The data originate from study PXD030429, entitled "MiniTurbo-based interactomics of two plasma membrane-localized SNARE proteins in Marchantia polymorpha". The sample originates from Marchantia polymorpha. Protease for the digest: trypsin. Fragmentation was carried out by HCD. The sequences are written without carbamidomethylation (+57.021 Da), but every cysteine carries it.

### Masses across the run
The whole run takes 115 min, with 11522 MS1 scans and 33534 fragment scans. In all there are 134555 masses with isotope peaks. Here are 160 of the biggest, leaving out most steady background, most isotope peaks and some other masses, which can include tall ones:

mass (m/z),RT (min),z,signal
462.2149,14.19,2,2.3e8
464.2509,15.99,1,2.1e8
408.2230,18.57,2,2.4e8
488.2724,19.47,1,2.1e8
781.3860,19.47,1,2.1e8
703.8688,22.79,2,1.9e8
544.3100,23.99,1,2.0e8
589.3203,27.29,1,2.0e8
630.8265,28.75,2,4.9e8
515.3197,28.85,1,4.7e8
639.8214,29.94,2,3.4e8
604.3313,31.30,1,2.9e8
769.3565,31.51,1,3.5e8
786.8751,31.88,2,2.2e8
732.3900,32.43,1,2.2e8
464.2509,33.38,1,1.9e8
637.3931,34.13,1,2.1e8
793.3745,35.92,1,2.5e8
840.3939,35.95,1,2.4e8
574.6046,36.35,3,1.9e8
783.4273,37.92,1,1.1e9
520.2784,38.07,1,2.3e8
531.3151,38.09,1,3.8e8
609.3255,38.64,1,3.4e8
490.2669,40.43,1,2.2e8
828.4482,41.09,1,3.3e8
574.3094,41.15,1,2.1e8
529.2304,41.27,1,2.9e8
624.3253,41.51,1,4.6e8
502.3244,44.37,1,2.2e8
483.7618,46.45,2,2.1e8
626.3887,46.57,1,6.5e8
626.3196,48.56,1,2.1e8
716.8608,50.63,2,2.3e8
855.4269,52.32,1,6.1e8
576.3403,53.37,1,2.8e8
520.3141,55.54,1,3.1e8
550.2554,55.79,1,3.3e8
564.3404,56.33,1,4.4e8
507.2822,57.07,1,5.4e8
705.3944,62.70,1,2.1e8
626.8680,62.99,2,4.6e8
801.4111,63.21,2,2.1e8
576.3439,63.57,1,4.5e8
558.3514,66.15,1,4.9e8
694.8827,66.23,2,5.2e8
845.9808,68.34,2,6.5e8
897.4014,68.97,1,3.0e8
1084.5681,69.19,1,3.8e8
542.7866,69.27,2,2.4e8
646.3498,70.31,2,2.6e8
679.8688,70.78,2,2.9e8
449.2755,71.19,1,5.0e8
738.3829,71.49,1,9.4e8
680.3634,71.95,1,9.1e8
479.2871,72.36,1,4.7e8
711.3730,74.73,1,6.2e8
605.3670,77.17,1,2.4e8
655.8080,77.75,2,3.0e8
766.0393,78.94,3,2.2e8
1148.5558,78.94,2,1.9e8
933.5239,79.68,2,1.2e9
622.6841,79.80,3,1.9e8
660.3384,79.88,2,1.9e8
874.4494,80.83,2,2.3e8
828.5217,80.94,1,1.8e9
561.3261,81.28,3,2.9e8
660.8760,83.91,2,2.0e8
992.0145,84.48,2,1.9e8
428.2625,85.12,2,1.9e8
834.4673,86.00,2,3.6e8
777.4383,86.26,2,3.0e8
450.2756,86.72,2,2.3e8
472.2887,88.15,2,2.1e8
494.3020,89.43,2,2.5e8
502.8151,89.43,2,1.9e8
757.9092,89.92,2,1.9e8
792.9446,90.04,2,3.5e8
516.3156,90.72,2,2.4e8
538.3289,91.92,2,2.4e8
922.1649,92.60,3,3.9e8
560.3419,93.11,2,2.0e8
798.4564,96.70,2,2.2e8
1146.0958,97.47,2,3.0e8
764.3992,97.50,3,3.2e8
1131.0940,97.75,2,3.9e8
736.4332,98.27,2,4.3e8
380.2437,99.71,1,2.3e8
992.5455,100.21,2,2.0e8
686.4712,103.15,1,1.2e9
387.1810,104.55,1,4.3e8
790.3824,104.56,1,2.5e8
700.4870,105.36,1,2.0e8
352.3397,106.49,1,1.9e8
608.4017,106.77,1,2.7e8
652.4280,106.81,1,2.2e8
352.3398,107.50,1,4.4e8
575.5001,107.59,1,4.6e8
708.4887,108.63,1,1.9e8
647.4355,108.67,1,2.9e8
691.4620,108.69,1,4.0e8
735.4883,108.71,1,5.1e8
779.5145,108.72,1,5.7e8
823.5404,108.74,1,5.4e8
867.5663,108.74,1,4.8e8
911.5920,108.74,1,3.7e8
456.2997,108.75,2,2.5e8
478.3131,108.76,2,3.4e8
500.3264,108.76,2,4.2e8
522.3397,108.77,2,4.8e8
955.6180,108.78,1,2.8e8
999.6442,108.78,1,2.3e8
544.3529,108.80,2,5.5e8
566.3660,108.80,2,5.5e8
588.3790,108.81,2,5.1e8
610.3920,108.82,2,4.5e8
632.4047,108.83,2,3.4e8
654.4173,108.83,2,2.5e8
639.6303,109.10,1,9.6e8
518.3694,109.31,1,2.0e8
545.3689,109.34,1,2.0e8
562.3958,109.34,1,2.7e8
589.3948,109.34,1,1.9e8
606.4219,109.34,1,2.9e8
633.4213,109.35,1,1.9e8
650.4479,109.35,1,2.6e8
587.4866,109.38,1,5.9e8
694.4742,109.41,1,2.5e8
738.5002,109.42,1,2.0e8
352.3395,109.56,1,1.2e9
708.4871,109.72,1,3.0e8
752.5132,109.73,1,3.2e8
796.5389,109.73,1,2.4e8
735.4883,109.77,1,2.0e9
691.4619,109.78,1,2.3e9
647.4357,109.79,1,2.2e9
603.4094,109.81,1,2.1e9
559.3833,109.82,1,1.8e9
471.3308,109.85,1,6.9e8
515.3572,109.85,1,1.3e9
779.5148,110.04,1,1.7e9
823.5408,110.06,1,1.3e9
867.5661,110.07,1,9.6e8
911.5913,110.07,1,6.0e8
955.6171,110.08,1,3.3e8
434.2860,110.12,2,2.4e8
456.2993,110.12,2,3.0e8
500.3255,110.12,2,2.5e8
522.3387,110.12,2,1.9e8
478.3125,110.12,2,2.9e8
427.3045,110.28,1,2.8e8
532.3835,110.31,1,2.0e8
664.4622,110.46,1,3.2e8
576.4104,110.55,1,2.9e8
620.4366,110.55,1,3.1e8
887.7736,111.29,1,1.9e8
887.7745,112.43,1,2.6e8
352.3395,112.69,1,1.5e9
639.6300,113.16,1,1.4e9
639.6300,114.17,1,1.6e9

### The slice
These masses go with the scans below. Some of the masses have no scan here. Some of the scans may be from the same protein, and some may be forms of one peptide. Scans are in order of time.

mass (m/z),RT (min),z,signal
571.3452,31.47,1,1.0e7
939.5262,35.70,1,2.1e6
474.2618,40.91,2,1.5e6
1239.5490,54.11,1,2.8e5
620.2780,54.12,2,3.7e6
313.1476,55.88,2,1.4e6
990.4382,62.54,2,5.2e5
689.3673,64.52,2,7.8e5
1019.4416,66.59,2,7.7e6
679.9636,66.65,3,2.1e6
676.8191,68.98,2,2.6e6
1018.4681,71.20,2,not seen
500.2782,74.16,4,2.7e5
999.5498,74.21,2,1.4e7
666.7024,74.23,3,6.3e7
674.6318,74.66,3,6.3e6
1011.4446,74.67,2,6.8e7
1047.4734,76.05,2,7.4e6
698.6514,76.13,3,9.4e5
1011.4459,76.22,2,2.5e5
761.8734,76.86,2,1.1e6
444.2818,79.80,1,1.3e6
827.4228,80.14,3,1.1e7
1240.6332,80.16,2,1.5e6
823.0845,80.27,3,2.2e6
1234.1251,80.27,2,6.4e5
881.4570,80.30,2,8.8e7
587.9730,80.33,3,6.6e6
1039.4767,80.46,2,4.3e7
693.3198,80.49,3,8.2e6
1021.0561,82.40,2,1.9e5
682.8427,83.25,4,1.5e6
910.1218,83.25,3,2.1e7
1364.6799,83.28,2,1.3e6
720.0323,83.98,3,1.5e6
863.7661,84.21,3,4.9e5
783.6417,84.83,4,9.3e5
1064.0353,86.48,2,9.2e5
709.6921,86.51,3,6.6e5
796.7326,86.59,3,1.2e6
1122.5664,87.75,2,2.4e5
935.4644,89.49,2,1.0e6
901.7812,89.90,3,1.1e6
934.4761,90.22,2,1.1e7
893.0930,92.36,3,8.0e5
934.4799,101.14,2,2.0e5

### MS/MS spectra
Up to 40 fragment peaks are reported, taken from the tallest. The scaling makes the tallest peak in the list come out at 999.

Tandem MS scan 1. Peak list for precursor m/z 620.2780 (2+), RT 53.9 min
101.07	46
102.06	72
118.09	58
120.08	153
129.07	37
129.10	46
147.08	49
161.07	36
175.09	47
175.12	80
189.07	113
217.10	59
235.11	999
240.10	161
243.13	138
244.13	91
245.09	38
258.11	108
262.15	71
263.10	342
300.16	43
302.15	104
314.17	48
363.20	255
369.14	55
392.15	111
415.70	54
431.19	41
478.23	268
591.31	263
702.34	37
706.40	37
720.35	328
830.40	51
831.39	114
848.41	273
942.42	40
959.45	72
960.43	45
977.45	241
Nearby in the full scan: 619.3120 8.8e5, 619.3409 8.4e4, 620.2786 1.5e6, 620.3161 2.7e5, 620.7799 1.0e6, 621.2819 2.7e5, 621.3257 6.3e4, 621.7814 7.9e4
Likeliest peptide: DFEQELDTSR
P(correct): 99%
Protein: a variant or close relative of Actin (AXG93_763s1210, A0A176WPQ5)
Matched peaks:
101.07 immonium Q
102.06 immonium E
120.08 immonium F
175.12 y1
235.11 a2
240.10 int EQ-H2O
243.13 int EL
245.09 b2-H2O
258.11 int EQ
262.15 y2
263.10 b2
363.20 y3
392.15 b3
415.70 y7-H2O(2+)
478.23 y4
591.31 y5
702.34 y6-H2O
720.35 y6
830.40 y7-H2O
831.39 y7-NH3
848.41 y7
959.45 y8-H2O
960.43 y8-NH3
977.45 y8

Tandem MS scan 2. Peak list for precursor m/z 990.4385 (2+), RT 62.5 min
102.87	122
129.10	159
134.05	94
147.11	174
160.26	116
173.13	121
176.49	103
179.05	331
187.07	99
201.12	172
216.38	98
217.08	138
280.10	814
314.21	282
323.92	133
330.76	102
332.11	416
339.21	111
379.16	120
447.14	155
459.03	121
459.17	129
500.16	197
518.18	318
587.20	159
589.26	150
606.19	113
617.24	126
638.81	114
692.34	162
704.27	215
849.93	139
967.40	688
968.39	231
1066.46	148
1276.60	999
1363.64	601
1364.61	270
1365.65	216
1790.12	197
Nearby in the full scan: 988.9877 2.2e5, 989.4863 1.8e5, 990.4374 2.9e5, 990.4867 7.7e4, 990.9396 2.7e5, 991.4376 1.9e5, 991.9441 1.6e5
Likeliest peptide: ADSEDVSPLVCDNGSGMVK
P(correct): 90%
Protein: a variant or close relative of Actin (AXG93_763s1210, A0A176WPQ5)
Matched peaks:
129.10 y1-H2O
147.11 y1
187.07 b2
217.08 int SE
332.11 int DSE
447.14 int DSED
500.16 b5-H2O
518.18 b5
617.24 b6
638.81 y12(2+)
692.34 y7
704.27 b7
967.40 y9
1066.46 y10
1276.60 y12
1363.64 y13

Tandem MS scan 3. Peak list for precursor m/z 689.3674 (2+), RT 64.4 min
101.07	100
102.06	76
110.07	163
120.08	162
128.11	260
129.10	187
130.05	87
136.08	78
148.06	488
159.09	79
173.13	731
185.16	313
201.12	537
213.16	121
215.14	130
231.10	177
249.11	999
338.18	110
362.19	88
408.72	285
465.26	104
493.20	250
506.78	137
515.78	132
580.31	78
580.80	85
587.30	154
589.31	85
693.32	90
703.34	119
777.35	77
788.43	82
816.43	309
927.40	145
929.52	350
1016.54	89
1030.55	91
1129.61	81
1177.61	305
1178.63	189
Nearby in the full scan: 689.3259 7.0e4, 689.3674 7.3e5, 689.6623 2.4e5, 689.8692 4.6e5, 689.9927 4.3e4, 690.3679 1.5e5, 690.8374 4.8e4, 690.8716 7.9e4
Likeliest peptide: VTPEEHPILLTE
P(correct): 85%
Protein: a variant or close relative of Actin (AXG93_763s1210, A0A176WPQ5)
Matched peaks:
102.06 immonium E
110.07 immonium H
130.05 y1-H2O
148.06 y1
173.13 a2
201.12 b2
215.14 int LT
231.10 y2-H2O
249.11 y2
362.19 y3
493.20 int PEEH
580.31 y10-H2O(2+)
580.80 y10-H2O(2+) isotope
589.31 y10(2+)
693.32 b6
703.34 int PEEHPI
1016.54 b9
1129.61 b10
1177.61 y10

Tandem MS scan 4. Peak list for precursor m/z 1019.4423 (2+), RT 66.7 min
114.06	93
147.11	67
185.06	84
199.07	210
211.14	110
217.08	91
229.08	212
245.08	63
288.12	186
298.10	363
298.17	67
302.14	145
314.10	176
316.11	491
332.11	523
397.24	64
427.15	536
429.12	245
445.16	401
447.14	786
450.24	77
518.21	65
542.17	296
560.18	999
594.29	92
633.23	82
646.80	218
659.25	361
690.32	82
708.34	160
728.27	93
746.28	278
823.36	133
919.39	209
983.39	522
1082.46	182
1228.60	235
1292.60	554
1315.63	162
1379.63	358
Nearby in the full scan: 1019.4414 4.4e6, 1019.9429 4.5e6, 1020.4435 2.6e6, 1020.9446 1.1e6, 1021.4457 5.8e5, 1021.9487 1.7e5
Likeliest peptide: [+42.0106]-ADSEDVSPLVCDNGSGM[+15.9949]VK
P(correct): 99%
Protein: a variant or close relative of Actin (AXG93_763s1210, A0A176WPQ5)
Matched peaks:
114.06 b1
147.11 y1
199.07 int SE-H2O
211.14 int PL
217.08 int SE
229.08 b2
245.08 int ED
288.12 a3
298.10 b3-H2O
298.17 int SPL
302.14 int DVS
314.10 int DSE-H2O
316.11 b3
332.11 int DSE
397.24 int VSPL
427.15 b4-H2O
445.16 b4
447.14 int DSED
450.24 y4
542.17 b5-H2O
560.18 b5
594.29 y6
646.80 y12(2+)
659.25 b6
690.32 y13(2+)
708.34 y7
728.27 b7-H2O
746.28 b7
823.36 y8
919.39 y9-CH4SO
983.39 y9
1082.46 y10
1228.60 y12-CH4SO
1292.60 y12
1315.63 y13-CH4SO
1379.63 y13

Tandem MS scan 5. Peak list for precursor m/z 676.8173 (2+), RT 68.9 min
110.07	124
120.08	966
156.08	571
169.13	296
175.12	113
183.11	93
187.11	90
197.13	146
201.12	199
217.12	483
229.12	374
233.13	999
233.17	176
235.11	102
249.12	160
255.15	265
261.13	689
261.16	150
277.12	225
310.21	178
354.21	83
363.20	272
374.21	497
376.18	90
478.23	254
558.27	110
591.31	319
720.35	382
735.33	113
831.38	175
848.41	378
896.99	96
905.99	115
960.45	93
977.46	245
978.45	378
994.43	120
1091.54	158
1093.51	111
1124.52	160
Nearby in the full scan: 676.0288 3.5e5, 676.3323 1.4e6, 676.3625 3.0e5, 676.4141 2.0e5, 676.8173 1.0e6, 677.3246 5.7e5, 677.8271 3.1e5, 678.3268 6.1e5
Relative to scan 1, this peptide measures about 113.08 Da heavier. Shared peaks include scan 1's y1, y3, y4, y5, y6, y7 and y8. Shifted by that mass: that scan's b2 to 376.18 (b3 here).
Likeliest peptide: LDFEQELDTSR
P(correct): 90%
Protein: a variant or close relative of Actin (AXG93_763s1210, A0A176WPQ5)
Matched peaks:
120.08 immonium F
175.12 y1
201.12 a2
229.12 b2
363.20 y3
376.18 b3
478.23 y4
591.31 y5
720.35 y6
831.38 y7-NH3
848.41 y7
977.46 y8
1124.52 y9

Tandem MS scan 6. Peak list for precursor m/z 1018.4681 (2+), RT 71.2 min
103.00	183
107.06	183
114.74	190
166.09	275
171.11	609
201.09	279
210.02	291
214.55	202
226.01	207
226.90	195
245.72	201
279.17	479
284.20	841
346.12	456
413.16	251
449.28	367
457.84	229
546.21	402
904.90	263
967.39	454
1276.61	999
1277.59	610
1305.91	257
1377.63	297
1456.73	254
Likeliest peptide: AETEDITPLVCDNGSGMVK
P(correct): 90%
Protein: a variant or close relative of Actin (AXG93_763s1210, A0A176WPQ5)
Matched peaks:
201.09 b2
346.12 int TED
413.16 b4-H2O
546.21 b5
1276.61 y12

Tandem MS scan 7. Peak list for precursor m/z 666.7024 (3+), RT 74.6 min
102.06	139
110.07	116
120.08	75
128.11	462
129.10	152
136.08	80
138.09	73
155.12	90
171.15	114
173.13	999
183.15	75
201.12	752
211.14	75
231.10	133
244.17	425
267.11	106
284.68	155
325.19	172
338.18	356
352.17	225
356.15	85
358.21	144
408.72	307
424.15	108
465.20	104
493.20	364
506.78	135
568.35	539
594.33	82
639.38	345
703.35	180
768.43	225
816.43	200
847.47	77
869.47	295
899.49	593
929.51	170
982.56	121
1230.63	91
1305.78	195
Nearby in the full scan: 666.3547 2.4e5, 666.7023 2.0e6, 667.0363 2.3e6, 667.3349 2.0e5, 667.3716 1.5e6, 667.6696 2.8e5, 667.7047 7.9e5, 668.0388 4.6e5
Against scan 3, the neutral mass is about 620.37 Da heavier. Shared peaks include scan 3's b2. Moved by the same mass, divided by the ion's charge: that scan's y1 to 768.43 (y7 here), y2 to 869.47 (y8 here), y3 to 982.56 (y9 here), y10(2+) to 899.49 (y16(2+) here).
Likeliest peptide: VTPEEHPILLTEAPLNPK
P(correct): 99%
Protein: a variant or close relative of Actin (AXG93_763s1210, A0A176WPQ5)
Matched peaks:
102.06 immonium E
110.07 immonium H
129.10 y1-H2O
173.13 a2
183.15 int PI-CO
201.12 b2
211.14 int PI
231.10 int TE
244.17 y2
267.11 int EH
284.68 y5(2+)
325.19 int PLN
356.15 int PEE
358.21 y3
493.20 int PEEH
568.35 y5
639.38 y6
768.43 y7
869.47 y8
899.49 y16(2+)
982.56 y9
1305.78 y12

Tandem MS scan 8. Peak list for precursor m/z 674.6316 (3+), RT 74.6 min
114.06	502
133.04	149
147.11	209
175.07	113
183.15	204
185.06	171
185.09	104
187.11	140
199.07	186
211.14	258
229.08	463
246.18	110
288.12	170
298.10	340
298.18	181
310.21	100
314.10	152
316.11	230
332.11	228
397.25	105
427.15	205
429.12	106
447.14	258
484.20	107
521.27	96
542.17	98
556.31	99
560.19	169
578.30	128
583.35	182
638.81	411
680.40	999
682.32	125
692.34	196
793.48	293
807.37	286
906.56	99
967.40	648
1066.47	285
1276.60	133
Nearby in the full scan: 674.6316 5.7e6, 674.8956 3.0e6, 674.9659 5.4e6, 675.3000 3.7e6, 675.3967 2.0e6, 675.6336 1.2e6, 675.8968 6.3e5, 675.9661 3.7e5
Against scan 4, this peptide measures about 16.00 Da lighter. Shared peaks include that scan's b1, b2, b3, b5 and y1. Shifted by that mass: scan 4's y6 to 578.30, y7 to 692.34, y8 to 807.37, y9 to 967.40, y10 to 1066.47.
Likeliest peptide: [+42.0106]-ADSEDVSPLVCDNGSGMVK
P(correct): 99%
Protein: a variant or close relative of Actin (AXG93_763s1210, A0A176WPQ5)
Matched peaks:
114.06 b1
133.04 immonium C(cam)
147.11 y1
183.15 int PL-CO
185.09 int SP
187.11 int VS
211.14 int PL
229.08 b2
246.18 y2
288.12 a3
298.10 b3-H2O
298.18 int SPL
310.21 int PLV
314.10 int DSE-H2O
316.11 b3
332.11 int DSE
397.25 int VSPL
427.15 b4-H2O
447.14 int DSED
484.20 y9(2+)
521.27 y5
542.17 b5-H2O
560.19 b5
578.30 y6
638.81 y12(2+)
682.32 y13(2+)
692.34 y7
807.37 y8
967.40 y9
1066.47 y10
1276.60 y12
Looks chimeric with: GLGSQILPPPIEK (2+), giving b6 556.31, y5 583.35, y6 680.40, y7 793.48, y8 906.56

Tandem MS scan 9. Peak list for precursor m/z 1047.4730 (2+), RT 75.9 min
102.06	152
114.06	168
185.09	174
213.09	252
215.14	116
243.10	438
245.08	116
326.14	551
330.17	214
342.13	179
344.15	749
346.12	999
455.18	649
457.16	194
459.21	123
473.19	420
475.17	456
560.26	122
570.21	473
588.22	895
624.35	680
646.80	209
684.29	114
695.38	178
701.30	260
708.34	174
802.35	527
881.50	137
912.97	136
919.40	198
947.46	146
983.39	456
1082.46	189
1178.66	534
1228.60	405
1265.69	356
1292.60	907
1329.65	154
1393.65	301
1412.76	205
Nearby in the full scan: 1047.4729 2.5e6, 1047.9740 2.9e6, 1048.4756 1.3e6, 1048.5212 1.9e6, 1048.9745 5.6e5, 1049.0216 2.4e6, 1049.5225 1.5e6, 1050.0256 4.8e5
Likeliest peptide: [+42.0106]-AETEDITPLVCDNGSGM[+15.9949]VK
P(correct): 99%
Protein: a variant or close relative of Actin (AXG93_763s1210, A0A176WPQ5)
Matched peaks:
102.06 immonium E
114.06 b1
215.14 int IT
243.10 b2
245.08 int ED
326.14 b3-H2O
330.17 int DIT
344.15 b3
346.12 int TED
455.18 b4-H2O
459.21 int TEDI
473.19 b4
475.17 int ETED
570.21 b5-H2O
588.22 b5
646.80 y12(2+)
701.30 b6
708.34 y7
802.35 b7
919.40 y9-CH4SO
983.39 y9
1082.46 y10
1228.60 y12-CH4SO
1292.60 y12
1329.65 y13-CH4SO
1393.65 y13

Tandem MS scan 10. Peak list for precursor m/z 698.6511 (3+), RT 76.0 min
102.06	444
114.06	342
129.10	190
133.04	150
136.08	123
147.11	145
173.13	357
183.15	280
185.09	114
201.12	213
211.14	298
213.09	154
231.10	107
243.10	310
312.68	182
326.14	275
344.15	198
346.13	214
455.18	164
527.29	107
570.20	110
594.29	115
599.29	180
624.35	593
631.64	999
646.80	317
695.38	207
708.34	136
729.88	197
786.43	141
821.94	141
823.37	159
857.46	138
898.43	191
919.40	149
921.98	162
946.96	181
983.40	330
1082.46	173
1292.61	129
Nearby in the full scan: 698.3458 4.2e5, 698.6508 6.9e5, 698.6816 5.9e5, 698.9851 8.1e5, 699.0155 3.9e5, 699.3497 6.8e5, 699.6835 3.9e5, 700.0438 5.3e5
The same neutral mass as scan 9, at another charge and at about the same time. The peaks in common include that scan's b1, b2, b3, y7, y9, y10, y12 and y12(2+).
Likeliest peptide: [+42.0106]-AETEDITPLVCDNGSGM[+15.9949]VK
P(correct): 99%
Protein: a variant or close relative of Actin (AXG93_763s1210, A0A176WPQ5)
Matched peaks:
102.06 immonium E
114.06 b1
129.10 y1-H2O
133.04 immonium C(cam)
147.11 y1
243.10 b2
326.14 b3-H2O
344.15 b3
346.13 int TED
455.18 b4-H2O
570.20 b5-H2O
594.29 y6
646.80 y12(2+)
708.34 y7
823.37 y8
919.40 y9-CH4SO
983.40 y9
1082.46 y10
1292.61 y12

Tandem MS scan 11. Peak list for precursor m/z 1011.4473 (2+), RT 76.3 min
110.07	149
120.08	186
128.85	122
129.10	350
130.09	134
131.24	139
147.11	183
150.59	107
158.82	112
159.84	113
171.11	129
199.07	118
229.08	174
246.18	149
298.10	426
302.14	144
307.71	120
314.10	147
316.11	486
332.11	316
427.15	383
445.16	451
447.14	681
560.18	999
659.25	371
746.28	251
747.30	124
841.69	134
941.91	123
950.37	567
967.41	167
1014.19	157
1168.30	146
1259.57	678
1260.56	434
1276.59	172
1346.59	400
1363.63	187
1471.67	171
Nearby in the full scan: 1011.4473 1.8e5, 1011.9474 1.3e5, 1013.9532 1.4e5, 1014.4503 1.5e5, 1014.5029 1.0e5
The same neutral mass as scan 8, at another charge, but 2 min later. Recurring here: that scan's b2, b3, b5, y1, y2, y9 and y12.
Likeliest peptide: [+42.0106]-ADSEDVSPLVCDNGSGMVK
P(correct): 99%
Protein: a variant or close relative of Actin (AXG93_763s1210, A0A176WPQ5)
Matched peaks:
129.10 y1-H2O
130.09 y1-NH3
147.11 y1
229.08 b2
246.18 y2
298.10 b3-H2O
302.14 int DVS
314.10 int DSE-H2O
316.11 b3
332.11 int DSE
427.15 b4-H2O
445.16 b4
447.14 int DSED
560.18 b5
659.25 b6
746.28 b7
950.37 y9-NH3
967.41 y9
1259.57 y12-NH3
1276.59 y12
1346.59 y13-NH3
1363.63 y13

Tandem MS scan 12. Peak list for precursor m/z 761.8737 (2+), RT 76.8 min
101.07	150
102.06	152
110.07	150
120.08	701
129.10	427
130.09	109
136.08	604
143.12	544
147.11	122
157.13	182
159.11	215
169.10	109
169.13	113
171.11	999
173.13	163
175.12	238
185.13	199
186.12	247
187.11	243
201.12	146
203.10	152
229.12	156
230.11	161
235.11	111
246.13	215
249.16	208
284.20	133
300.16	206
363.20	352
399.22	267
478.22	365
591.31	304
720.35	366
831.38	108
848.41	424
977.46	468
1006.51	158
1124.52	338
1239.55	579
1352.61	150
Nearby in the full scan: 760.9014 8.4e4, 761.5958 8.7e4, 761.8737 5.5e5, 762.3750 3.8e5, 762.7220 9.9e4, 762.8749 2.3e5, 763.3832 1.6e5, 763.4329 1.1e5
Against scan 5, this peptide measures about 170.11 Da heavier. The peaks in common include scan 5's y1, y3, y4, y5, y6, y7, y8 and y9. Shifted by that mass: that scan's b2 to 399.22 (b4 here).
Likeliest peptide: VALDFEQELDTSR
P(correct): 99%
Protein: a variant or close relative of Actin (AXG93_763s1210, A0A176WPQ5)
Matched peaks:
101.07 immonium Q
102.06 immonium E
120.08 immonium F
143.12 a2
157.13 int AL-CO
171.11 b2
175.12 y1
185.13 int AL
201.12 int LD-CO
229.12 int LD
284.20 b3
300.16 int ALD
363.20 y3
399.22 b4
478.22 y4
591.31 y5
720.35 y6
831.38 y7-NH3
848.41 y7
977.46 y8
1124.52 y9
1239.55 y10

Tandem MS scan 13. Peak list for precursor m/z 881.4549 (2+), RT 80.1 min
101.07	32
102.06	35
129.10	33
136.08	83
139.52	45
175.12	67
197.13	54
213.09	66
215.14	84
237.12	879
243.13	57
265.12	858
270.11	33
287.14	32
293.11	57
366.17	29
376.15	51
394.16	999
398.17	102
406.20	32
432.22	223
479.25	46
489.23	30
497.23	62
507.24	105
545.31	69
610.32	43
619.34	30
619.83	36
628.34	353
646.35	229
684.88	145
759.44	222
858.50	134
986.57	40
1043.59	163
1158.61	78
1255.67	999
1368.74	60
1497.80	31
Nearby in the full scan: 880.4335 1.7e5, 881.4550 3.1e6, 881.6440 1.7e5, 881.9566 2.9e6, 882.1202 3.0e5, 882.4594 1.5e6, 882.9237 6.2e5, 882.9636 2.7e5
Likeliest peptide: TYELPDGQVITIGAER
P(correct): 99%
Protein: a variant or close relative of Actin (AXG93_763s1210, A0A176WPQ5)
Matched peaks:
101.07 immonium Q
102.06 immonium E
136.08 immonium Y
175.12 y1
197.13 int IT-H2O
213.09 int PD
215.14 int IT
237.12 a2
243.13 int EL
265.12 b2
270.11 int PDG
287.14 y2-NH3
293.11 int YE
366.17 a3
376.15 b3-H2O
394.16 b3
398.17 int PDGQ
406.20 int YEL
432.22 y4
479.25 a4
489.23 b4-H2O
497.23 int PDGQV
507.24 b4
545.31 y5
610.32 int PDGQVI
619.34 y12-H2O(2+)
619.83 y12-NH3(2+)
628.34 y12(2+)
646.35 y6
684.88 y13(2+)
759.44 y7
858.50 y8
986.57 y9
1043.59 y10
1158.61 y11
1255.67 y12
1368.74 y13
1497.80 y14

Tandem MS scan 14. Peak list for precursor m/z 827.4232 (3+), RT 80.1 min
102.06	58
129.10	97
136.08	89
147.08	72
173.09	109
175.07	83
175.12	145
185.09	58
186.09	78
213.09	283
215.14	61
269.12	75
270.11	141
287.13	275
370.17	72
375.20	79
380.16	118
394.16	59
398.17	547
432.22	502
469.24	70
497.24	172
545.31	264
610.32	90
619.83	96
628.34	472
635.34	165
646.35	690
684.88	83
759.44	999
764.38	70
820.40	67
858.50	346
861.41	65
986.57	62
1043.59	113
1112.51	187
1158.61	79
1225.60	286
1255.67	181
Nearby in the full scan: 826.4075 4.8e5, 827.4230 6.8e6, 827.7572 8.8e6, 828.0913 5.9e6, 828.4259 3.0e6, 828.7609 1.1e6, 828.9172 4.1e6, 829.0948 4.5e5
Compared with scan 13, this peptide measures about 718.35 Da heavier. The peaks in common include that scan's y7, y8, y9, y10, y11, y12, y12(2+) and y13(2+). Shifted by that mass: scan 13's b3 to 1112.51 (b10 here), b4 to 1225.60 (b11 here).
Likeliest peptide: SSSSLEKTYELPDGQVITIGAER
P(correct): 90%
Close rivals: TSSSLEKSYELPDGQVITIGAER 10%
Protein: a variant or close relative of Actin (AXG93_763s1210, A0A176WPQ5)
Matched peaks (top candidate):
102.06 immonium E
136.08 immonium Y
147.08 a2
175.07 b2
175.12 y1
185.09 int PD-CO
186.09 int GQ
213.09 int PD
215.14 int IT
270.11 int PDG
287.13 y2-NH3
375.20 y3
394.16 int TYE
398.17 int PDGQ
432.22 y4
497.24 int PDGQV
545.31 y5
610.32 int PDGQVI
619.83 y12-NH3(2+)
628.34 y12(2+)
646.35 y6
684.88 y13(2+)
759.44 y7
820.40 b8
858.50 y8
861.41 b16(2+)
986.57 y9
1043.59 y10
1112.51 b10
1158.61 y11
1225.60 b11
1255.67 y12

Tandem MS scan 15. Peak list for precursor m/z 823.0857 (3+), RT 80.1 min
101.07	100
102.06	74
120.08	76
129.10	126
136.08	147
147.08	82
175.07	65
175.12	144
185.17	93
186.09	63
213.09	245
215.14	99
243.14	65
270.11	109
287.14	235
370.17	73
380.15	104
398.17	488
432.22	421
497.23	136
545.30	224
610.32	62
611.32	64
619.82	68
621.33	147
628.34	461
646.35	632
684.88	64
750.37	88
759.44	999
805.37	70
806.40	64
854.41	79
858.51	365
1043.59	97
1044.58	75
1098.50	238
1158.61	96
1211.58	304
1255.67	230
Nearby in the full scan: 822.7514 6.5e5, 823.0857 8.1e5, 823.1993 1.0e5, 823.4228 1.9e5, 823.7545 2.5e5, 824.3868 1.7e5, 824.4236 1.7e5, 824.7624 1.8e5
Likeliest peptide: SSSSLEKSYELPDGQVITIGAER with an M+1 precursor
P(correct): 99%
Protein: a variant or close relative of Actin (AXG93_763s1210, A0A176WPQ5)
Matched peaks:
101.07 immonium Q
102.06 immonium E
136.08 immonium Y
147.08 a2
175.07 b2
175.12 y1
186.09 int GQ
213.09 int PD
215.14 int IT
243.14 int LE
270.11 int PDG
287.14 y2-NH3
398.17 int PDGQ
432.22 y4
497.23 int PDGQV
545.30 y5
610.32 int PDGQVI
611.32 int PDGQVI isotope
619.82 y12-NH3(2+)
628.34 y12(2+)
646.35 y6
684.88 y13(2+)
759.44 y7
806.40 b8
854.41 b16(2+)
858.51 y8
1043.59 y10
1098.50 b10
1158.61 y11
1211.58 b11
1255.67 y12

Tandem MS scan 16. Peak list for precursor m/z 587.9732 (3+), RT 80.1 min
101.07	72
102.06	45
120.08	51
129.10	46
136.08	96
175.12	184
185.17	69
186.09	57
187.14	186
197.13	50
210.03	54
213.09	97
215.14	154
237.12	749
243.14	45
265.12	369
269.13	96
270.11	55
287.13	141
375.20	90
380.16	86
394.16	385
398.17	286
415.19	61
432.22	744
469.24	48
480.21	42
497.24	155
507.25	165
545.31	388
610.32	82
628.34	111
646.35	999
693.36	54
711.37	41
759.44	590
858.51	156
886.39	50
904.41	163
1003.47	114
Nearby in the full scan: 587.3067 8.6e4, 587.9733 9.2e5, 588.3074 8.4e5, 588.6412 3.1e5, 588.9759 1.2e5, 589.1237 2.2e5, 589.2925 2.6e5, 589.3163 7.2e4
Same neutral mass as scan 13, at another charge and at about the same time. Shared peaks include that scan's b4, y1, y4, y5, y6, y7, y8 and y12(2+).
Likeliest peptide: TYELPDGQVITIGAER
P(correct): 99%
Protein: a variant or close relative of Actin (AXG93_763s1210, A0A176WPQ5)
Matched peaks:
101.07 immonium Q
102.06 immonium E
136.08 immonium Y
175.12 y1
186.09 int GQ
187.14 int IT-CO
197.13 int IT-H2O
213.09 int PD
215.14 int IT
237.12 a2
243.14 int EL
265.12 b2
270.11 int PDG
287.13 y2-NH3
375.20 y3
394.16 b3
398.17 int PDGQ
415.19 y4-NH3
432.22 y4
497.24 int PDGQV
507.25 b4
545.31 y5
610.32 int PDGQVI
628.34 y12(2+)
646.35 y6
759.44 y7
858.51 y8
886.39 b8-H2O
904.41 b8
1003.47 b9

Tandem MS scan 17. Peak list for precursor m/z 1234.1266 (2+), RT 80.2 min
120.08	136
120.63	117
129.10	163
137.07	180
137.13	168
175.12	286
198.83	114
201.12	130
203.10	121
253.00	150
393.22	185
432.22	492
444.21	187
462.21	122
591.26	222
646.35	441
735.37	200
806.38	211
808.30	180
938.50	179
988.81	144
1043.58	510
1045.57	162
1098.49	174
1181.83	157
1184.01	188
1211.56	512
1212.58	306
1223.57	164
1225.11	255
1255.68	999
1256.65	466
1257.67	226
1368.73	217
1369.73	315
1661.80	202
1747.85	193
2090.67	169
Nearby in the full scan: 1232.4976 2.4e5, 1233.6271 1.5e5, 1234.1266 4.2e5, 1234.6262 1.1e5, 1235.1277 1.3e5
Likeliest peptide: SSSSLEKSYELPDGQVITIGAER with an M+1 precursor
P(correct): 90%
Protein: a variant or close relative of Actin (AXG93_763s1210, A0A176WPQ5)
Matched peaks:
175.12 y1
201.12 int SL
432.22 y4
444.21 b5-H2O
462.21 b5
591.26 b6
646.35 y6
806.38 b8
938.50 y17(2+)
1043.58 y10
1098.49 b10
1211.56 b11
1225.11 precursor-NH3(2+)
1255.68 y12
1368.73 y13
1369.73 y13 isotope

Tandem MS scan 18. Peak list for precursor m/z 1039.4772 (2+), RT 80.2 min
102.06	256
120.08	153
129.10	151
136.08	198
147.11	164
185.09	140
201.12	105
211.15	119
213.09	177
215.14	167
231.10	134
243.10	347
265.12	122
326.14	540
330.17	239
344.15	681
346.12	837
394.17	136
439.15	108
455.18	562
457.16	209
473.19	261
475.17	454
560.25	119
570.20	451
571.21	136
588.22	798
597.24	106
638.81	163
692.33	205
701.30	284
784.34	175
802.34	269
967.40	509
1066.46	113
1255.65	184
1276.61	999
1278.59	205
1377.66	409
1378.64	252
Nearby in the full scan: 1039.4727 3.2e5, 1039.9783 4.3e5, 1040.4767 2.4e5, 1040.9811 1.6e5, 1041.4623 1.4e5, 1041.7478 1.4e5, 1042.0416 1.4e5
Against scan 9, the neutral mass is about 15.99 Da lighter. The peaks in common include that scan's b2, b3, b4, b5, b6 and b7. Shifted by that mass, divided by the ion's charge: scan 9's y7 to 692.33, y9 to 967.40, y10 to 1066.46, y12 to 1276.61, y12(2+) to 638.81.
Likeliest peptide: [+42.0106]-AETEDITPLVCDNGSGMVK
P(correct): 99%
Protein: a variant or close relative of Actin (AXG93_763s1210, A0A176WPQ5)
Matched peaks:
102.06 immonium E
129.10 y1-H2O
147.11 y1
211.15 int PL
213.09 int ET-H2O
215.14 int IT
231.10 int ET
243.10 b2
326.14 b3-H2O
330.17 int DIT
344.15 b3
346.12 int TED
455.18 b4-H2O
473.19 b4
475.17 int ETED
570.20 b5-H2O
588.22 b5
638.81 y12(2+)
692.33 y7
701.30 b6
784.34 b7-H2O
802.34 b7
967.40 y9
1066.46 y10
1276.61 y12
1377.66 y13

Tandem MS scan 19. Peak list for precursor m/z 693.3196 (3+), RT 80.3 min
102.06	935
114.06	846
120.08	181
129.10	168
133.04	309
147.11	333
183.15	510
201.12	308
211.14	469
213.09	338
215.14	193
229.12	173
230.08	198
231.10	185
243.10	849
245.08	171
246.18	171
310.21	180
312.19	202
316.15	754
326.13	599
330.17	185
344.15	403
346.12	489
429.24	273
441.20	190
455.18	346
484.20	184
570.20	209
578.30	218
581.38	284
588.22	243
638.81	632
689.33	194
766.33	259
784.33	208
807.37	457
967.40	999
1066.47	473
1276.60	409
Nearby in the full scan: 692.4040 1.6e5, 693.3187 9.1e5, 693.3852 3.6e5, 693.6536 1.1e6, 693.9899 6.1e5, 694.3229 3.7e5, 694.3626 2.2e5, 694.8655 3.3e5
Same neutral mass as scan 18, in a different charge state and at about the same time. The peaks in common include scan 18's b2, b3, b5, y1, y9, y10, y12 and y12(2+).
Likeliest peptide: [+42.0106]-AETEDITPLVCDNGSGMVK
P(correct): 99%
Protein: a variant or close relative of Actin (AXG93_763s1210, A0A176WPQ5)
Matched peaks:
102.06 immonium E
114.06 b1
129.10 y1-H2O
133.04 immonium C(cam)
147.11 y1
183.15 int PL-CO
201.12 int DI-CO
211.14 int PL
213.09 int ET-H2O
215.14 int IT
229.12 int DI
230.08 int DN
231.10 int ET
243.10 b2
245.08 int ED
246.18 y2
310.21 int PLV
312.19 int ITP
316.15 a3
326.13 b3-H2O
330.17 int DIT
344.15 b3
346.12 int TED
455.18 b4-H2O
484.20 y9(2+)
570.20 b5-H2O
578.30 y6
588.22 b5
638.81 y12(2+)
689.33 y13(2+)
784.33 b7-H2O
807.37 y8
967.40 y9
1066.47 y10
1276.60 y12

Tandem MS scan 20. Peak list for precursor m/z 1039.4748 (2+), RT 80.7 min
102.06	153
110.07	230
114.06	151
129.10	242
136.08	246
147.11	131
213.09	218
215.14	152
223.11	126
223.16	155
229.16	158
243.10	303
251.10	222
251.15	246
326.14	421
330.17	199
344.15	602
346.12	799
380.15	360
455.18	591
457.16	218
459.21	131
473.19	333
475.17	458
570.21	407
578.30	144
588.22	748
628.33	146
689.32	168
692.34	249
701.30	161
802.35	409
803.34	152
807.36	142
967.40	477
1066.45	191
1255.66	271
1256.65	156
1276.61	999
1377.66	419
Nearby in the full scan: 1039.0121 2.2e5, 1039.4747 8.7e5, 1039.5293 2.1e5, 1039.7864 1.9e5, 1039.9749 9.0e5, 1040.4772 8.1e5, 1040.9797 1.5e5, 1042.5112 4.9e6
The same neutral mass as scan 19, in a different charge state and at about the same time. Shared peaks include that scan's b5, y1, y6, y8, y9, y10, y12 and y13(2+).
Likeliest peptide: [+42.0106]-AETEDITPLVCDNGSGMVK
P(correct): 99%
Protein: a variant or close relative of Actin (AXG93_763s1210, A0A176WPQ5)
Matched peaks:
102.06 immonium E
114.06 b1
129.10 y1-H2O
147.11 y1
215.14 int IT
229.16 y2-NH3
243.10 b2
326.14 b3-H2O
330.17 int DIT
344.15 b3
346.12 int TED
455.18 b4-H2O
459.21 int TEDI
473.19 b4
475.17 int ETED
570.21 b5-H2O
578.30 y6
588.22 b5
689.32 y13(2+)
692.34 y7
701.30 b6
802.35 b7
807.36 y8
967.40 y9
1066.45 y10
1276.61 y12
1377.66 y13

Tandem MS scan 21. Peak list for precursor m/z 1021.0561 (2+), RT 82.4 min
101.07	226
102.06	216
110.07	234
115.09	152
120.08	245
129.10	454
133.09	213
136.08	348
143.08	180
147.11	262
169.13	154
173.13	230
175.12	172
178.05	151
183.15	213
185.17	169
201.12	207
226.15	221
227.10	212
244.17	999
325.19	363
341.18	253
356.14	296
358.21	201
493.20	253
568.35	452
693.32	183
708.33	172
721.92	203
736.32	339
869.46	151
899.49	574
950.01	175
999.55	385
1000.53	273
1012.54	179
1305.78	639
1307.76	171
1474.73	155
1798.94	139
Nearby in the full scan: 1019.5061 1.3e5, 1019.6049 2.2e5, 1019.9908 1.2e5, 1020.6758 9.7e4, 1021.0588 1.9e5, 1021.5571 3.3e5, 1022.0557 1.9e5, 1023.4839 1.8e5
Compared with scan 7, the neutral mass is about 43.01 Da heavier. Recurring here: scan 7's y2, y3, y5, y8, y12 and y16(2+).
Likeliest peptide: [+43.0058]-VTPEEHPILLTEAPLNPK
P(correct): 90%
Protein: a variant or close relative of Actin (AXG93_763s1210, A0A176WPQ5)
Matched peaks:
102.06 immonium E
110.07 immonium H
115.09 a1
129.10 y1-H2O
143.08 b1
147.11 y1
226.15 y2-H2O
227.10 int PE
244.17 y2
325.19 int PLN
341.18 b3
356.14 int PEE
358.21 y3
493.20 int PEEH
568.35 y5
708.33 a6
721.92 y13(2+)
736.32 b6
869.46 y8
899.49 y16(2+)
950.01 y17(2+)
1012.54 precursor-NH3(2+)
1305.78 y12

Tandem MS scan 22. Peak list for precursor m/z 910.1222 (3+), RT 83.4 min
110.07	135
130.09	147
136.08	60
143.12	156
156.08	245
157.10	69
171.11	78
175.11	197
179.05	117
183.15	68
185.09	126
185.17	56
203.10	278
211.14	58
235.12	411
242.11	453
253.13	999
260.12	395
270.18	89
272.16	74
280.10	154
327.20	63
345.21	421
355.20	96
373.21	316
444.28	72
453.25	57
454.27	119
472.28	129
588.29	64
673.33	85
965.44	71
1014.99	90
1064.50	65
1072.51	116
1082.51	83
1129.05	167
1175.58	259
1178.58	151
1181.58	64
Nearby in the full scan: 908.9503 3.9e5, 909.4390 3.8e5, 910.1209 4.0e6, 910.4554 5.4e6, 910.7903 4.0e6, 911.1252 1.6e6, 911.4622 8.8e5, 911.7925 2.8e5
Likeliest peptide: TTGIVLDSGDGVTHTVPIYEGYSLPH
P(correct): 90%
Protein: a variant or close relative of Actin (AXG93_763s1210, A0A176WPQ5)
Matched peaks:
110.07 immonium H
136.08 immonium Y
143.12 int GI-CO
156.08 y1
157.10 int GV
171.11 int GI
175.11 a2
183.15 int PI-CO
185.09 b2-H2O
203.10 b2
211.14 int PI
235.12 y2-H2O
242.11 b3-H2O
253.13 y2
260.12 b3
270.18 int GIV
272.16 int TGI
345.21 a4
355.20 b4-H2O
373.21 b4
444.28 a5
453.25 y4
454.27 b5-H2O
472.28 b5
588.29 y10(2+)
673.33 y6
965.44 y8
1014.99 y19(2+)
1072.51 y20(2+)
1129.05 y21(2+)
1175.58 y10
1178.58 y22(2+)

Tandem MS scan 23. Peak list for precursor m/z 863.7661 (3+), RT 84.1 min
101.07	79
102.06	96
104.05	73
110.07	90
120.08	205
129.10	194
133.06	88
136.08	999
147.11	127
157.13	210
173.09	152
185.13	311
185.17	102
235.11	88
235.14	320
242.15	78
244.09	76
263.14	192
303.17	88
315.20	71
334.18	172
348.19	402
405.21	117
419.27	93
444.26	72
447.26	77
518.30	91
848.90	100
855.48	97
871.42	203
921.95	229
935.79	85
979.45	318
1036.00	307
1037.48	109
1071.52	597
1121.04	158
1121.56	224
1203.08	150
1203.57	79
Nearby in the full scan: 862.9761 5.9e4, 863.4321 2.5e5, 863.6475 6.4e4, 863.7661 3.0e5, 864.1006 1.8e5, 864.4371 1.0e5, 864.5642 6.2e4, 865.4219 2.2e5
Likeliest peptide: LAYVALDFEQELDTSRSSSSLEK with an M+1 precursor
P(correct): 90%
Protein: a variant or close relative of Actin (AXG93_763s1210, A0A176WPQ5)
Matched peaks:
101.07 immonium Q
102.06 immonium E
120.08 immonium F
129.10 y1-H2O
136.08 immonium Y
147.11 y1
157.13 a2
185.13 b2
235.11 int AY
235.14 int YV-CO
263.14 int YV
334.18 int AYV
348.19 b3
405.21 int AYVA
419.27 a4
447.26 b4
518.30 b5
921.95 y16(2+)
979.45 y17(2+)
1036.00 y18(2+)
1071.52 y19(2+)
1121.04 y20(2+)

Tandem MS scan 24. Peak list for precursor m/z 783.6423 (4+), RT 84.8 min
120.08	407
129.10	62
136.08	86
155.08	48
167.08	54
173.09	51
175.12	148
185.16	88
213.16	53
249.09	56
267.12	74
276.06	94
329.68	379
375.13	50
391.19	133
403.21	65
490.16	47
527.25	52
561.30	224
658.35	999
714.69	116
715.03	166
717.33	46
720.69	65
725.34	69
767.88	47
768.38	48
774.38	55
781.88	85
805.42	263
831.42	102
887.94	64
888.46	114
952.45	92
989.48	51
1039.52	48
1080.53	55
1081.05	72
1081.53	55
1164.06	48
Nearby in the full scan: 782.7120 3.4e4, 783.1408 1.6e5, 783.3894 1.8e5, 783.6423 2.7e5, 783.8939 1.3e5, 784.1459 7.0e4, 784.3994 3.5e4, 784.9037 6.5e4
Likeliest peptide: CDVDIRKDLYGNIVLSGGTTM[+15.9949]FPGISER with an M+2 precursor
P(correct): 99%
Protein: a variant or close relative of Actin (AXG93_763s1210, A0A176WPQ5)
Matched peaks:
120.08 immonium F
136.08 immonium Y
155.08 int PG
175.12 y1
185.16 int IV-CO
213.16 int IV
249.09 int TM[+15.9949]
276.06 b2
329.68 y6(2+)
375.13 b3
391.19 y3
403.21 y7(2+)
490.16 b4
527.25 y9(2+)
561.30 y5
658.35 y6
725.34 b12(2+)
781.88 b13(2+)
805.42 y7
831.42 b14(2+)
888.46 y8-CH4SO
952.45 y8
1080.53 b20-H2O(2+)

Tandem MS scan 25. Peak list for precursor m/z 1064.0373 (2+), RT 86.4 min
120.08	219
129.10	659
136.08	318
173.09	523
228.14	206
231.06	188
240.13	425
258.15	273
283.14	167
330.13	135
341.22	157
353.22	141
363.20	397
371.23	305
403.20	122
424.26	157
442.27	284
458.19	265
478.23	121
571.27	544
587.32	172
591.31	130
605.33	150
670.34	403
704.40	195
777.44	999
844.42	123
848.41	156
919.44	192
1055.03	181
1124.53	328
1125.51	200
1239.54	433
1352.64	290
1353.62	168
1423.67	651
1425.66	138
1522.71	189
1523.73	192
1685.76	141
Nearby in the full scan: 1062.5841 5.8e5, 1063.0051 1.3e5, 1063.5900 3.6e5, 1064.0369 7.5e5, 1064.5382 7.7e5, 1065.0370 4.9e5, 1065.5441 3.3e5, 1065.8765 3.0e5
Against scan 12, the neutral mass is about 604.33 Da heavier. Shared peaks include scan 12's y3, y4, y5, y7, y9 and y10.
Likeliest peptide: EKLAYVALDFEQELDTSR
P(correct): 99%
Protein: a variant or close relative of Actin (AXG93_763s1210, A0A176WPQ5)
Matched peaks:
120.08 immonium F
136.08 immonium Y
240.13 b2-H2O
258.15 b2
353.22 b3-H2O
363.20 y3
371.23 b3
424.26 b4-H2O
442.27 b4
478.23 y4
587.32 b5-H2O
591.31 y5
605.33 b5
704.40 b6
848.41 y7
1055.03 precursor-H2O(2+)
1124.53 y9
1239.54 y10
1352.64 y11
1423.67 y12

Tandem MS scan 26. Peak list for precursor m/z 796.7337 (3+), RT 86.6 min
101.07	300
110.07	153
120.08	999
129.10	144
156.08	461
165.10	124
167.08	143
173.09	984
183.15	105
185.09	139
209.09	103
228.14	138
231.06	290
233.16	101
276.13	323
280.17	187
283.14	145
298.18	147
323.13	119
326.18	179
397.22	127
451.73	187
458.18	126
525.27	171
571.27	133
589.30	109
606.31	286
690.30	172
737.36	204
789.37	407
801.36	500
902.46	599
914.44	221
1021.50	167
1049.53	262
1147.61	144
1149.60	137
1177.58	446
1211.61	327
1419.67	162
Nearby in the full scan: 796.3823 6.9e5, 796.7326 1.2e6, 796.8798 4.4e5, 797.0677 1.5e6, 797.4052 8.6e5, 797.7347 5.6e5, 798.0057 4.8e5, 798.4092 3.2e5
Likeliest peptide: FRCPEVLFQPSLIGM[+15.9949]EAAGIH
P(correct): 99%
Protein: a variant or close relative of Actin (AXG93_763s1210, A0A176WPQ5)
Matched peaks:
101.07 immonium Q
110.07 immonium H
120.08 immonium F
156.08 y1
167.08 int PS-H2O
185.09 int PS
276.13 int FQ
280.17 int PSL-H2O
298.18 int PSL
326.18 y3
397.22 y4
451.73 b7(2+)
525.27 b8(2+)
589.30 b9(2+)
606.31 y12(2+)
690.30 b5
737.36 y8-CH4SO
789.37 b6
801.36 y8
902.46 b7
914.44 y9
1049.53 b8
1147.61 y12-CH4SO
1177.58 b9
1211.61 y12

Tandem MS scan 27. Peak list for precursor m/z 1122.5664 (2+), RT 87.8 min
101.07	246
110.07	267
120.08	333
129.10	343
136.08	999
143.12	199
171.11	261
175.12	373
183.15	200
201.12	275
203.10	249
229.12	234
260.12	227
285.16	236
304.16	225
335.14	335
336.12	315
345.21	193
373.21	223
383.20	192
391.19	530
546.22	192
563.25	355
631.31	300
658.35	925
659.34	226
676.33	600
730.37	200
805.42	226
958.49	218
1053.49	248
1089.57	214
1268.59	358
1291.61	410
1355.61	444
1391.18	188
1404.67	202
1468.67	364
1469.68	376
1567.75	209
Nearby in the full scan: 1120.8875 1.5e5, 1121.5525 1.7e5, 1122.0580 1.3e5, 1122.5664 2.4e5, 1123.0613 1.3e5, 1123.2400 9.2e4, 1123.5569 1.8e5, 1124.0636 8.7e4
Likeliest peptide: DLYGNIVLSGGTTM[+15.9949]FPGISER with an M+1 precursor
P(correct): 90%
Protein: a variant or close relative of Actin (AXG93_763s1210, A0A176WPQ5)
Matched peaks:
120.08 immonium F
136.08 immonium Y
143.12 int GI-CO
171.11 int GI
175.12 y1
201.12 a2
203.10 int TT
229.12 b2
260.12 int GTT
285.16 int GNI
304.16 y2
335.14 int YGN
391.19 y3
546.22 b5-NH3
563.25 b5
658.35 y6
676.33 b6
805.42 y7
958.49 b9-NH3
1053.49 y9
1089.57 b11
1268.59 y12
1355.61 y13
1567.75 y15

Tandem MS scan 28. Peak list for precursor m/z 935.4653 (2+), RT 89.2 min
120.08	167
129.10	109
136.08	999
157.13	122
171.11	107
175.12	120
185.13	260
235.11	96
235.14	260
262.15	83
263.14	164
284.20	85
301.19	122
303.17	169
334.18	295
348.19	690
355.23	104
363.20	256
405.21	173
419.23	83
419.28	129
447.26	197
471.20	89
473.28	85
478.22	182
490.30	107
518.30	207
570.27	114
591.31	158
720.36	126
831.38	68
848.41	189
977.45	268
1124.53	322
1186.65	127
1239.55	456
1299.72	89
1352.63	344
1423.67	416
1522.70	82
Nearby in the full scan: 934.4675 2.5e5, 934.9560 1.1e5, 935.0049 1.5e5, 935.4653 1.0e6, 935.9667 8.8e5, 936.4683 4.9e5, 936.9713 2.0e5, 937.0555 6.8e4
Relative to scan 25, this peptide measures about 257.14 Da lighter. Shared peaks include scan 25's y3, y4, y5, y7, y9, y10, y11 and y12. Shifted by that mass: scan 25's b4 to 185.13 (b2 here), b5 to 348.19 (b3 here), b6 to 447.26 (b4 here).
Likeliest peptide: LAYVALDFEQELDTSR
P(correct): 99%
Protein: a variant or close relative of Actin (AXG93_763s1210, A0A176WPQ5)
Matched peaks:
120.08 immonium F
136.08 immonium Y
157.13 a2
171.11 int VA
175.12 y1
185.13 b2
235.11 int AY
235.14 int YV-CO
262.15 y2
263.14 int YV
284.20 int VAL
334.18 int AYV
348.19 b3
363.20 y3
405.21 int AYVA
447.26 b4
478.22 y4
490.30 a5
518.30 b5
591.31 y5
720.36 y6
831.38 y7-NH3
848.41 y7
977.45 y8
1124.53 y9
1239.55 y10
1352.63 y11
1423.67 y12

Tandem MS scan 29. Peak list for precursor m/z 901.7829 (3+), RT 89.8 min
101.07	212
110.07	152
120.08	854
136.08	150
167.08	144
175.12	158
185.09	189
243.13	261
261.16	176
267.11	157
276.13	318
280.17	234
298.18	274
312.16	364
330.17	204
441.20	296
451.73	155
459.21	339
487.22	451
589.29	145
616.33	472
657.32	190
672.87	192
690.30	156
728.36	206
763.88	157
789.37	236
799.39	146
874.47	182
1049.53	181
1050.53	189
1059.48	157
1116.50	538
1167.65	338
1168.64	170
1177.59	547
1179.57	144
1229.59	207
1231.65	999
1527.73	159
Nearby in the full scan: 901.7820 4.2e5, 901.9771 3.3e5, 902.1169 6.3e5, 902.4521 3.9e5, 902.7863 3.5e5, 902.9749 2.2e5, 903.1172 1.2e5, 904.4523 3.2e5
Compared with scan 26, the neutral mass is about 315.15 Da heavier. Recurring here: scan 26's b5, b6, b7(2+), b8, b9 and b9(2+). Shifted by that mass, divided by the ion's charge: that scan's y8 to 1116.50 (y11 here), y9 to 1229.59 (y12 here), y12(2+) to 763.88 (y15(2+) here).
Likeliest peptide: FRCPEVLFQPSLIGMEAAGIHETT
P(correct): 99%
Protein: a variant or close relative of Actin (AXG93_763s1210, A0A176WPQ5)
Matched peaks:
101.07 immonium Q
110.07 immonium H
120.08 immonium F
167.08 int PS-H2O
185.09 int PS
261.16 int LF
267.11 int HE
276.13 int FQ
280.17 int PSL-H2O
298.18 int PSL
451.73 b7(2+)
487.22 y4
589.29 b9(2+)
657.32 y6
690.30 b5
728.36 y7
763.88 y15(2+)
789.37 b6
799.39 y8
1049.53 b8
1050.53 b8 isotope
1059.48 y10
1116.50 y11
1177.59 b9
1229.59 y12

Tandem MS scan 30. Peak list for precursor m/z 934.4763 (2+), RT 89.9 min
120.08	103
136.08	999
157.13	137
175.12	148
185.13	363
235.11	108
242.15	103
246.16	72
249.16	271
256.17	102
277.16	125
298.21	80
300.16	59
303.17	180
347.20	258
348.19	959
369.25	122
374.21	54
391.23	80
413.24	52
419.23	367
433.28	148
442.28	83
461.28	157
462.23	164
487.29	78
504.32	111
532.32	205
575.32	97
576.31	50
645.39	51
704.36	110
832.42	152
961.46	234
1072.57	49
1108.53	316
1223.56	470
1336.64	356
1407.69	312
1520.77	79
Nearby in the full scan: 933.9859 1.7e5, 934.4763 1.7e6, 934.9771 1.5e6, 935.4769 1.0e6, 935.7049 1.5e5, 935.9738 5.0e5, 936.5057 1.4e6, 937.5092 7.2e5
Likeliest peptide: LAYIALDFEQEIDTAR
P(correct): 99%
Protein: a variant or close relative of Actin (AXG93_763s1210, A0A176WPQ5)
Matched peaks:
120.08 immonium F
136.08 immonium Y
157.13 a2
175.12 y1
185.13 b2
235.11 int AY
246.16 y2
249.16 int YI-CO
277.16 int YI
298.21 int IAL
300.16 int ALD
347.20 y3
348.19 b3
413.24 int IALD
419.23 int AYIA
433.28 a4
461.28 b4
462.23 y4
504.32 a5
532.32 b5
575.32 y5
645.39 b6
704.36 y6
832.42 y7
961.46 y8
1108.53 y9
1223.56 y10
1336.64 y11
1407.69 y12
1520.77 y13

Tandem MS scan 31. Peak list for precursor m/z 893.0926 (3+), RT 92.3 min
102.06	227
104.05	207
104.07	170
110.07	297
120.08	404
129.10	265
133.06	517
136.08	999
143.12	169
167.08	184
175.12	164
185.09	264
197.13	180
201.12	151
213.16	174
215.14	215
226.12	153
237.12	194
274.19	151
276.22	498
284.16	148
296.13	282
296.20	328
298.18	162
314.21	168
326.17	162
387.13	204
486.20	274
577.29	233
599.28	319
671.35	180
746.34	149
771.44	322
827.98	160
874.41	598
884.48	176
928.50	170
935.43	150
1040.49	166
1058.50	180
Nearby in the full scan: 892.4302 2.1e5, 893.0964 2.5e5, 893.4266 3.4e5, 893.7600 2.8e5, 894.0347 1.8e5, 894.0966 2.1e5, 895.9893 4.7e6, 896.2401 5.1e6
Likeliest peptide: CPEVLFQPSLIGMEAAGIHETTYN
P(correct): 90%
Protein: a variant or close relative of Actin (AXG93_763s1210, A0A176WPQ5)
Matched peaks:
102.06 immonium E
104.05 immonium M
110.07 immonium H
120.08 immonium F
133.06 y1
136.08 immonium Y
167.08 int PS-H2O
185.09 int PS
201.12 int SL
213.16 int VL
226.12 int QP
296.13 y2
296.20 int SLI-H2O
298.18 int PSL
314.21 int SLI
326.17 int PEV
387.13 b3
486.20 b4
599.28 b5
746.34 b6
874.41 b7
1040.49 b9-H2O
1058.50 b9

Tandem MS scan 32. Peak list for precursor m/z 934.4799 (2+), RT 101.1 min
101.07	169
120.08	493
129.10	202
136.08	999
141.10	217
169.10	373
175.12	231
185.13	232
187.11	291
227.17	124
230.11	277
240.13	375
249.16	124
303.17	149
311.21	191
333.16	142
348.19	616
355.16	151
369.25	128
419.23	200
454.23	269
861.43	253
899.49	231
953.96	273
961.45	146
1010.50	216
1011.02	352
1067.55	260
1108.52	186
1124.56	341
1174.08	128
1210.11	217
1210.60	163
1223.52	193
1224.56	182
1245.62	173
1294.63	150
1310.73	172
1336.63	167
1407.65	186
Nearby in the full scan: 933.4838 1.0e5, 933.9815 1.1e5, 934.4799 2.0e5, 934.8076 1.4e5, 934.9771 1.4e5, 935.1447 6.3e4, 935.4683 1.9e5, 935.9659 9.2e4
Same precursor as scan 30, but 11 min later. Recurring here: that scan's b2, b3, y1, y8, y9 and y11.
Likeliest peptide: LAYIALDFEQEIDTAR
P(correct): 90%
Protein: a variant or close relative of Actin (AXG93_763s1210, A0A176WPQ5)
Matched peaks:
101.07 immonium Q
120.08 immonium F
136.08 immonium Y
175.12 y1
185.13 b2
348.19 b3
419.23 int AYIA
961.45 y8
1108.52 y9
1223.52 y10
1336.63 y11
1407.65 y12

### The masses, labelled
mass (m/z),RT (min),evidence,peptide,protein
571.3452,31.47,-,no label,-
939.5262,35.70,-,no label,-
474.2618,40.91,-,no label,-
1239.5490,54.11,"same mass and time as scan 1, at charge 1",DFEQELDTSR,a variant or close relative of Actin (A0A176WPQ5)
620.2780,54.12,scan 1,DFEQELDTSR,a variant or close relative of Actin (A0A176WPQ5)
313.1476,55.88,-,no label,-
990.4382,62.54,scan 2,ADSEDVSPLVCDNGSGMVK,a variant or close relative of Actin (A0A176WPQ5)
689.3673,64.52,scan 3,VTPEEHPILLTE,a variant or close relative of Actin (A0A176WPQ5)
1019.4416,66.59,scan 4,[+42.0106]-ADSEDVSPLVCDNGSGM[+15.9949]VK,a variant or close relative of Actin (A0A176WPQ5)
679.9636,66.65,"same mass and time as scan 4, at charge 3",[+42.0106]-ADSEDVSPLVCDNGSGM[+15.9949]VK,a variant or close relative of Actin (A0A176WPQ5)
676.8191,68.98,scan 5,LDFEQELDTSR,a variant or close relative of Actin (A0A176WPQ5)
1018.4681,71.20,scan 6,AETEDITPLVCDNGSGMVK,a variant or close relative of Actin (A0A176WPQ5)
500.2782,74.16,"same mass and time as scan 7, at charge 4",VTPEEHPILLTEAPLNPK,a variant or close relative of Actin (A0A176WPQ5)
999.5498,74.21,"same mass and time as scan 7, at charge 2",VTPEEHPILLTEAPLNPK,a variant or close relative of Actin (A0A176WPQ5)
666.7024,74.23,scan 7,VTPEEHPILLTEAPLNPK,a variant or close relative of Actin (A0A176WPQ5)
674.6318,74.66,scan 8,[+42.0106]-ADSEDVSPLVCDNGSGMVK,a variant or close relative of Actin (A0A176WPQ5)
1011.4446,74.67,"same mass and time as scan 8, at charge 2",[+42.0106]-ADSEDVSPLVCDNGSGMVK,a variant or close relative of Actin (A0A176WPQ5)
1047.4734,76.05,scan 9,[+42.0106]-AETEDITPLVCDNGSGM[+15.9949]VK,a variant or close relative of Actin (A0A176WPQ5)
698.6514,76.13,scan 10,[+42.0106]-AETEDITPLVCDNGSGM[+15.9949]VK,a variant or close relative of Actin (A0A176WPQ5)
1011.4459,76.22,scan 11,[+42.0106]-ADSEDVSPLVCDNGSGMVK,a variant or close relative of Actin (A0A176WPQ5)
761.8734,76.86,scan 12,VALDFEQELDTSR,a variant or close relative of Actin (A0A176WPQ5)
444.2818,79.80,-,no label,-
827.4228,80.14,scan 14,SSSSLEKTYELPDGQVITIGAER,a variant or close relative of Actin (A0A176WPQ5)
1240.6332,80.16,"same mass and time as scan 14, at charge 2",SSSSLEKTYELPDGQVITIGAER,a variant or close relative of Actin (A0A176WPQ5)
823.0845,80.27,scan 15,SSSSLEKSYELPDGQVITIGAER with an M+1 precursor,a variant or close relative of Actin (A0A176WPQ5)
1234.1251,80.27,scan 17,SSSSLEKSYELPDGQVITIGAER with an M+1 precursor,a variant or close relative of Actin (A0A176WPQ5)
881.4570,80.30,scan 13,TYELPDGQVITIGAER,a variant or close relative of Actin (A0A176WPQ5)
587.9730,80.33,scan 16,TYELPDGQVITIGAER,a variant or close relative of Actin (A0A176WPQ5)
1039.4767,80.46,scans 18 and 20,[+42.0106]-AETEDITPLVCDNGSGMVK,a variant or close relative of Actin (A0A176WPQ5)
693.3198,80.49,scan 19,[+42.0106]-AETEDITPLVCDNGSGMVK,a variant or close relative of Actin (A0A176WPQ5)
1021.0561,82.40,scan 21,[+43.0058]-VTPEEHPILLTEAPLNPK,a variant or close relative of Actin (A0A176WPQ5)
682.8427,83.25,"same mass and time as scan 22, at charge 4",TTGIVLDSGDGVTHTVPIYEGYSLPH,a variant or close relative of Actin (A0A176WPQ5)
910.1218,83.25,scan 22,TTGIVLDSGDGVTHTVPIYEGYSLPH,a variant or close relative of Actin (A0A176WPQ5)
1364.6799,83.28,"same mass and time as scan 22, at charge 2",TTGIVLDSGDGVTHTVPIYEGYSLPH,a variant or close relative of Actin (A0A176WPQ5)
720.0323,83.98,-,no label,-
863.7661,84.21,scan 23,LAYVALDFEQELDTSRSSSSLEK with an M+1 precursor,a variant or close relative of Actin (A0A176WPQ5)
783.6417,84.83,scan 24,CDVDIRKDLYGNIVLSGGTTM[+15.9949]FPGISER with an M+2 precursor,a variant or close relative of Actin (A0A176WPQ5)
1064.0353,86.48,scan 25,EKLAYVALDFEQELDTSR,a variant or close relative of Actin (A0A176WPQ5)
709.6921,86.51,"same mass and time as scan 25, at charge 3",EKLAYVALDFEQELDTSR,a variant or close relative of Actin (A0A176WPQ5)
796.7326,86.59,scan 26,FRCPEVLFQPSLIGM[+15.9949]EAAGIH,a variant or close relative of Actin (A0A176WPQ5)
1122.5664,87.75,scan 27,DLYGNIVLSGGTTM[+15.9949]FPGISER with an M+1 precursor,a variant or close relative of Actin (A0A176WPQ5)
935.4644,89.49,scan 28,LAYVALDFEQELDTSR,a variant or close relative of Actin (A0A176WPQ5)
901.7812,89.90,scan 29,FRCPEVLFQPSLIGMEAAGIHETT,a variant or close relative of Actin (A0A176WPQ5)
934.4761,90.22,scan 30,LAYIALDFEQEIDTAR,a variant or close relative of Actin (A0A176WPQ5)
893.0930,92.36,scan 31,CPEVLFQPSLIGMEAAGIHETTYN,a variant or close relative of Actin (A0A176WPQ5)
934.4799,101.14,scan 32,LAYIALDFEQEIDTAR,a variant or close relative of Actin (A0A176WPQ5)

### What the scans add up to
- Scans 1, 2, 3, 4, 5, 6, 7, 8, 9, 10, 11, 12, 13, 14, 15, 16, 17, 18, 19, 20, 21, 22, 23, 24, 25, 26, 27, 28, 29, 30, 31 and 32: 20 peptides of Actin (AXG93_763s1210, A0A176WPQ5) or of its close relatives.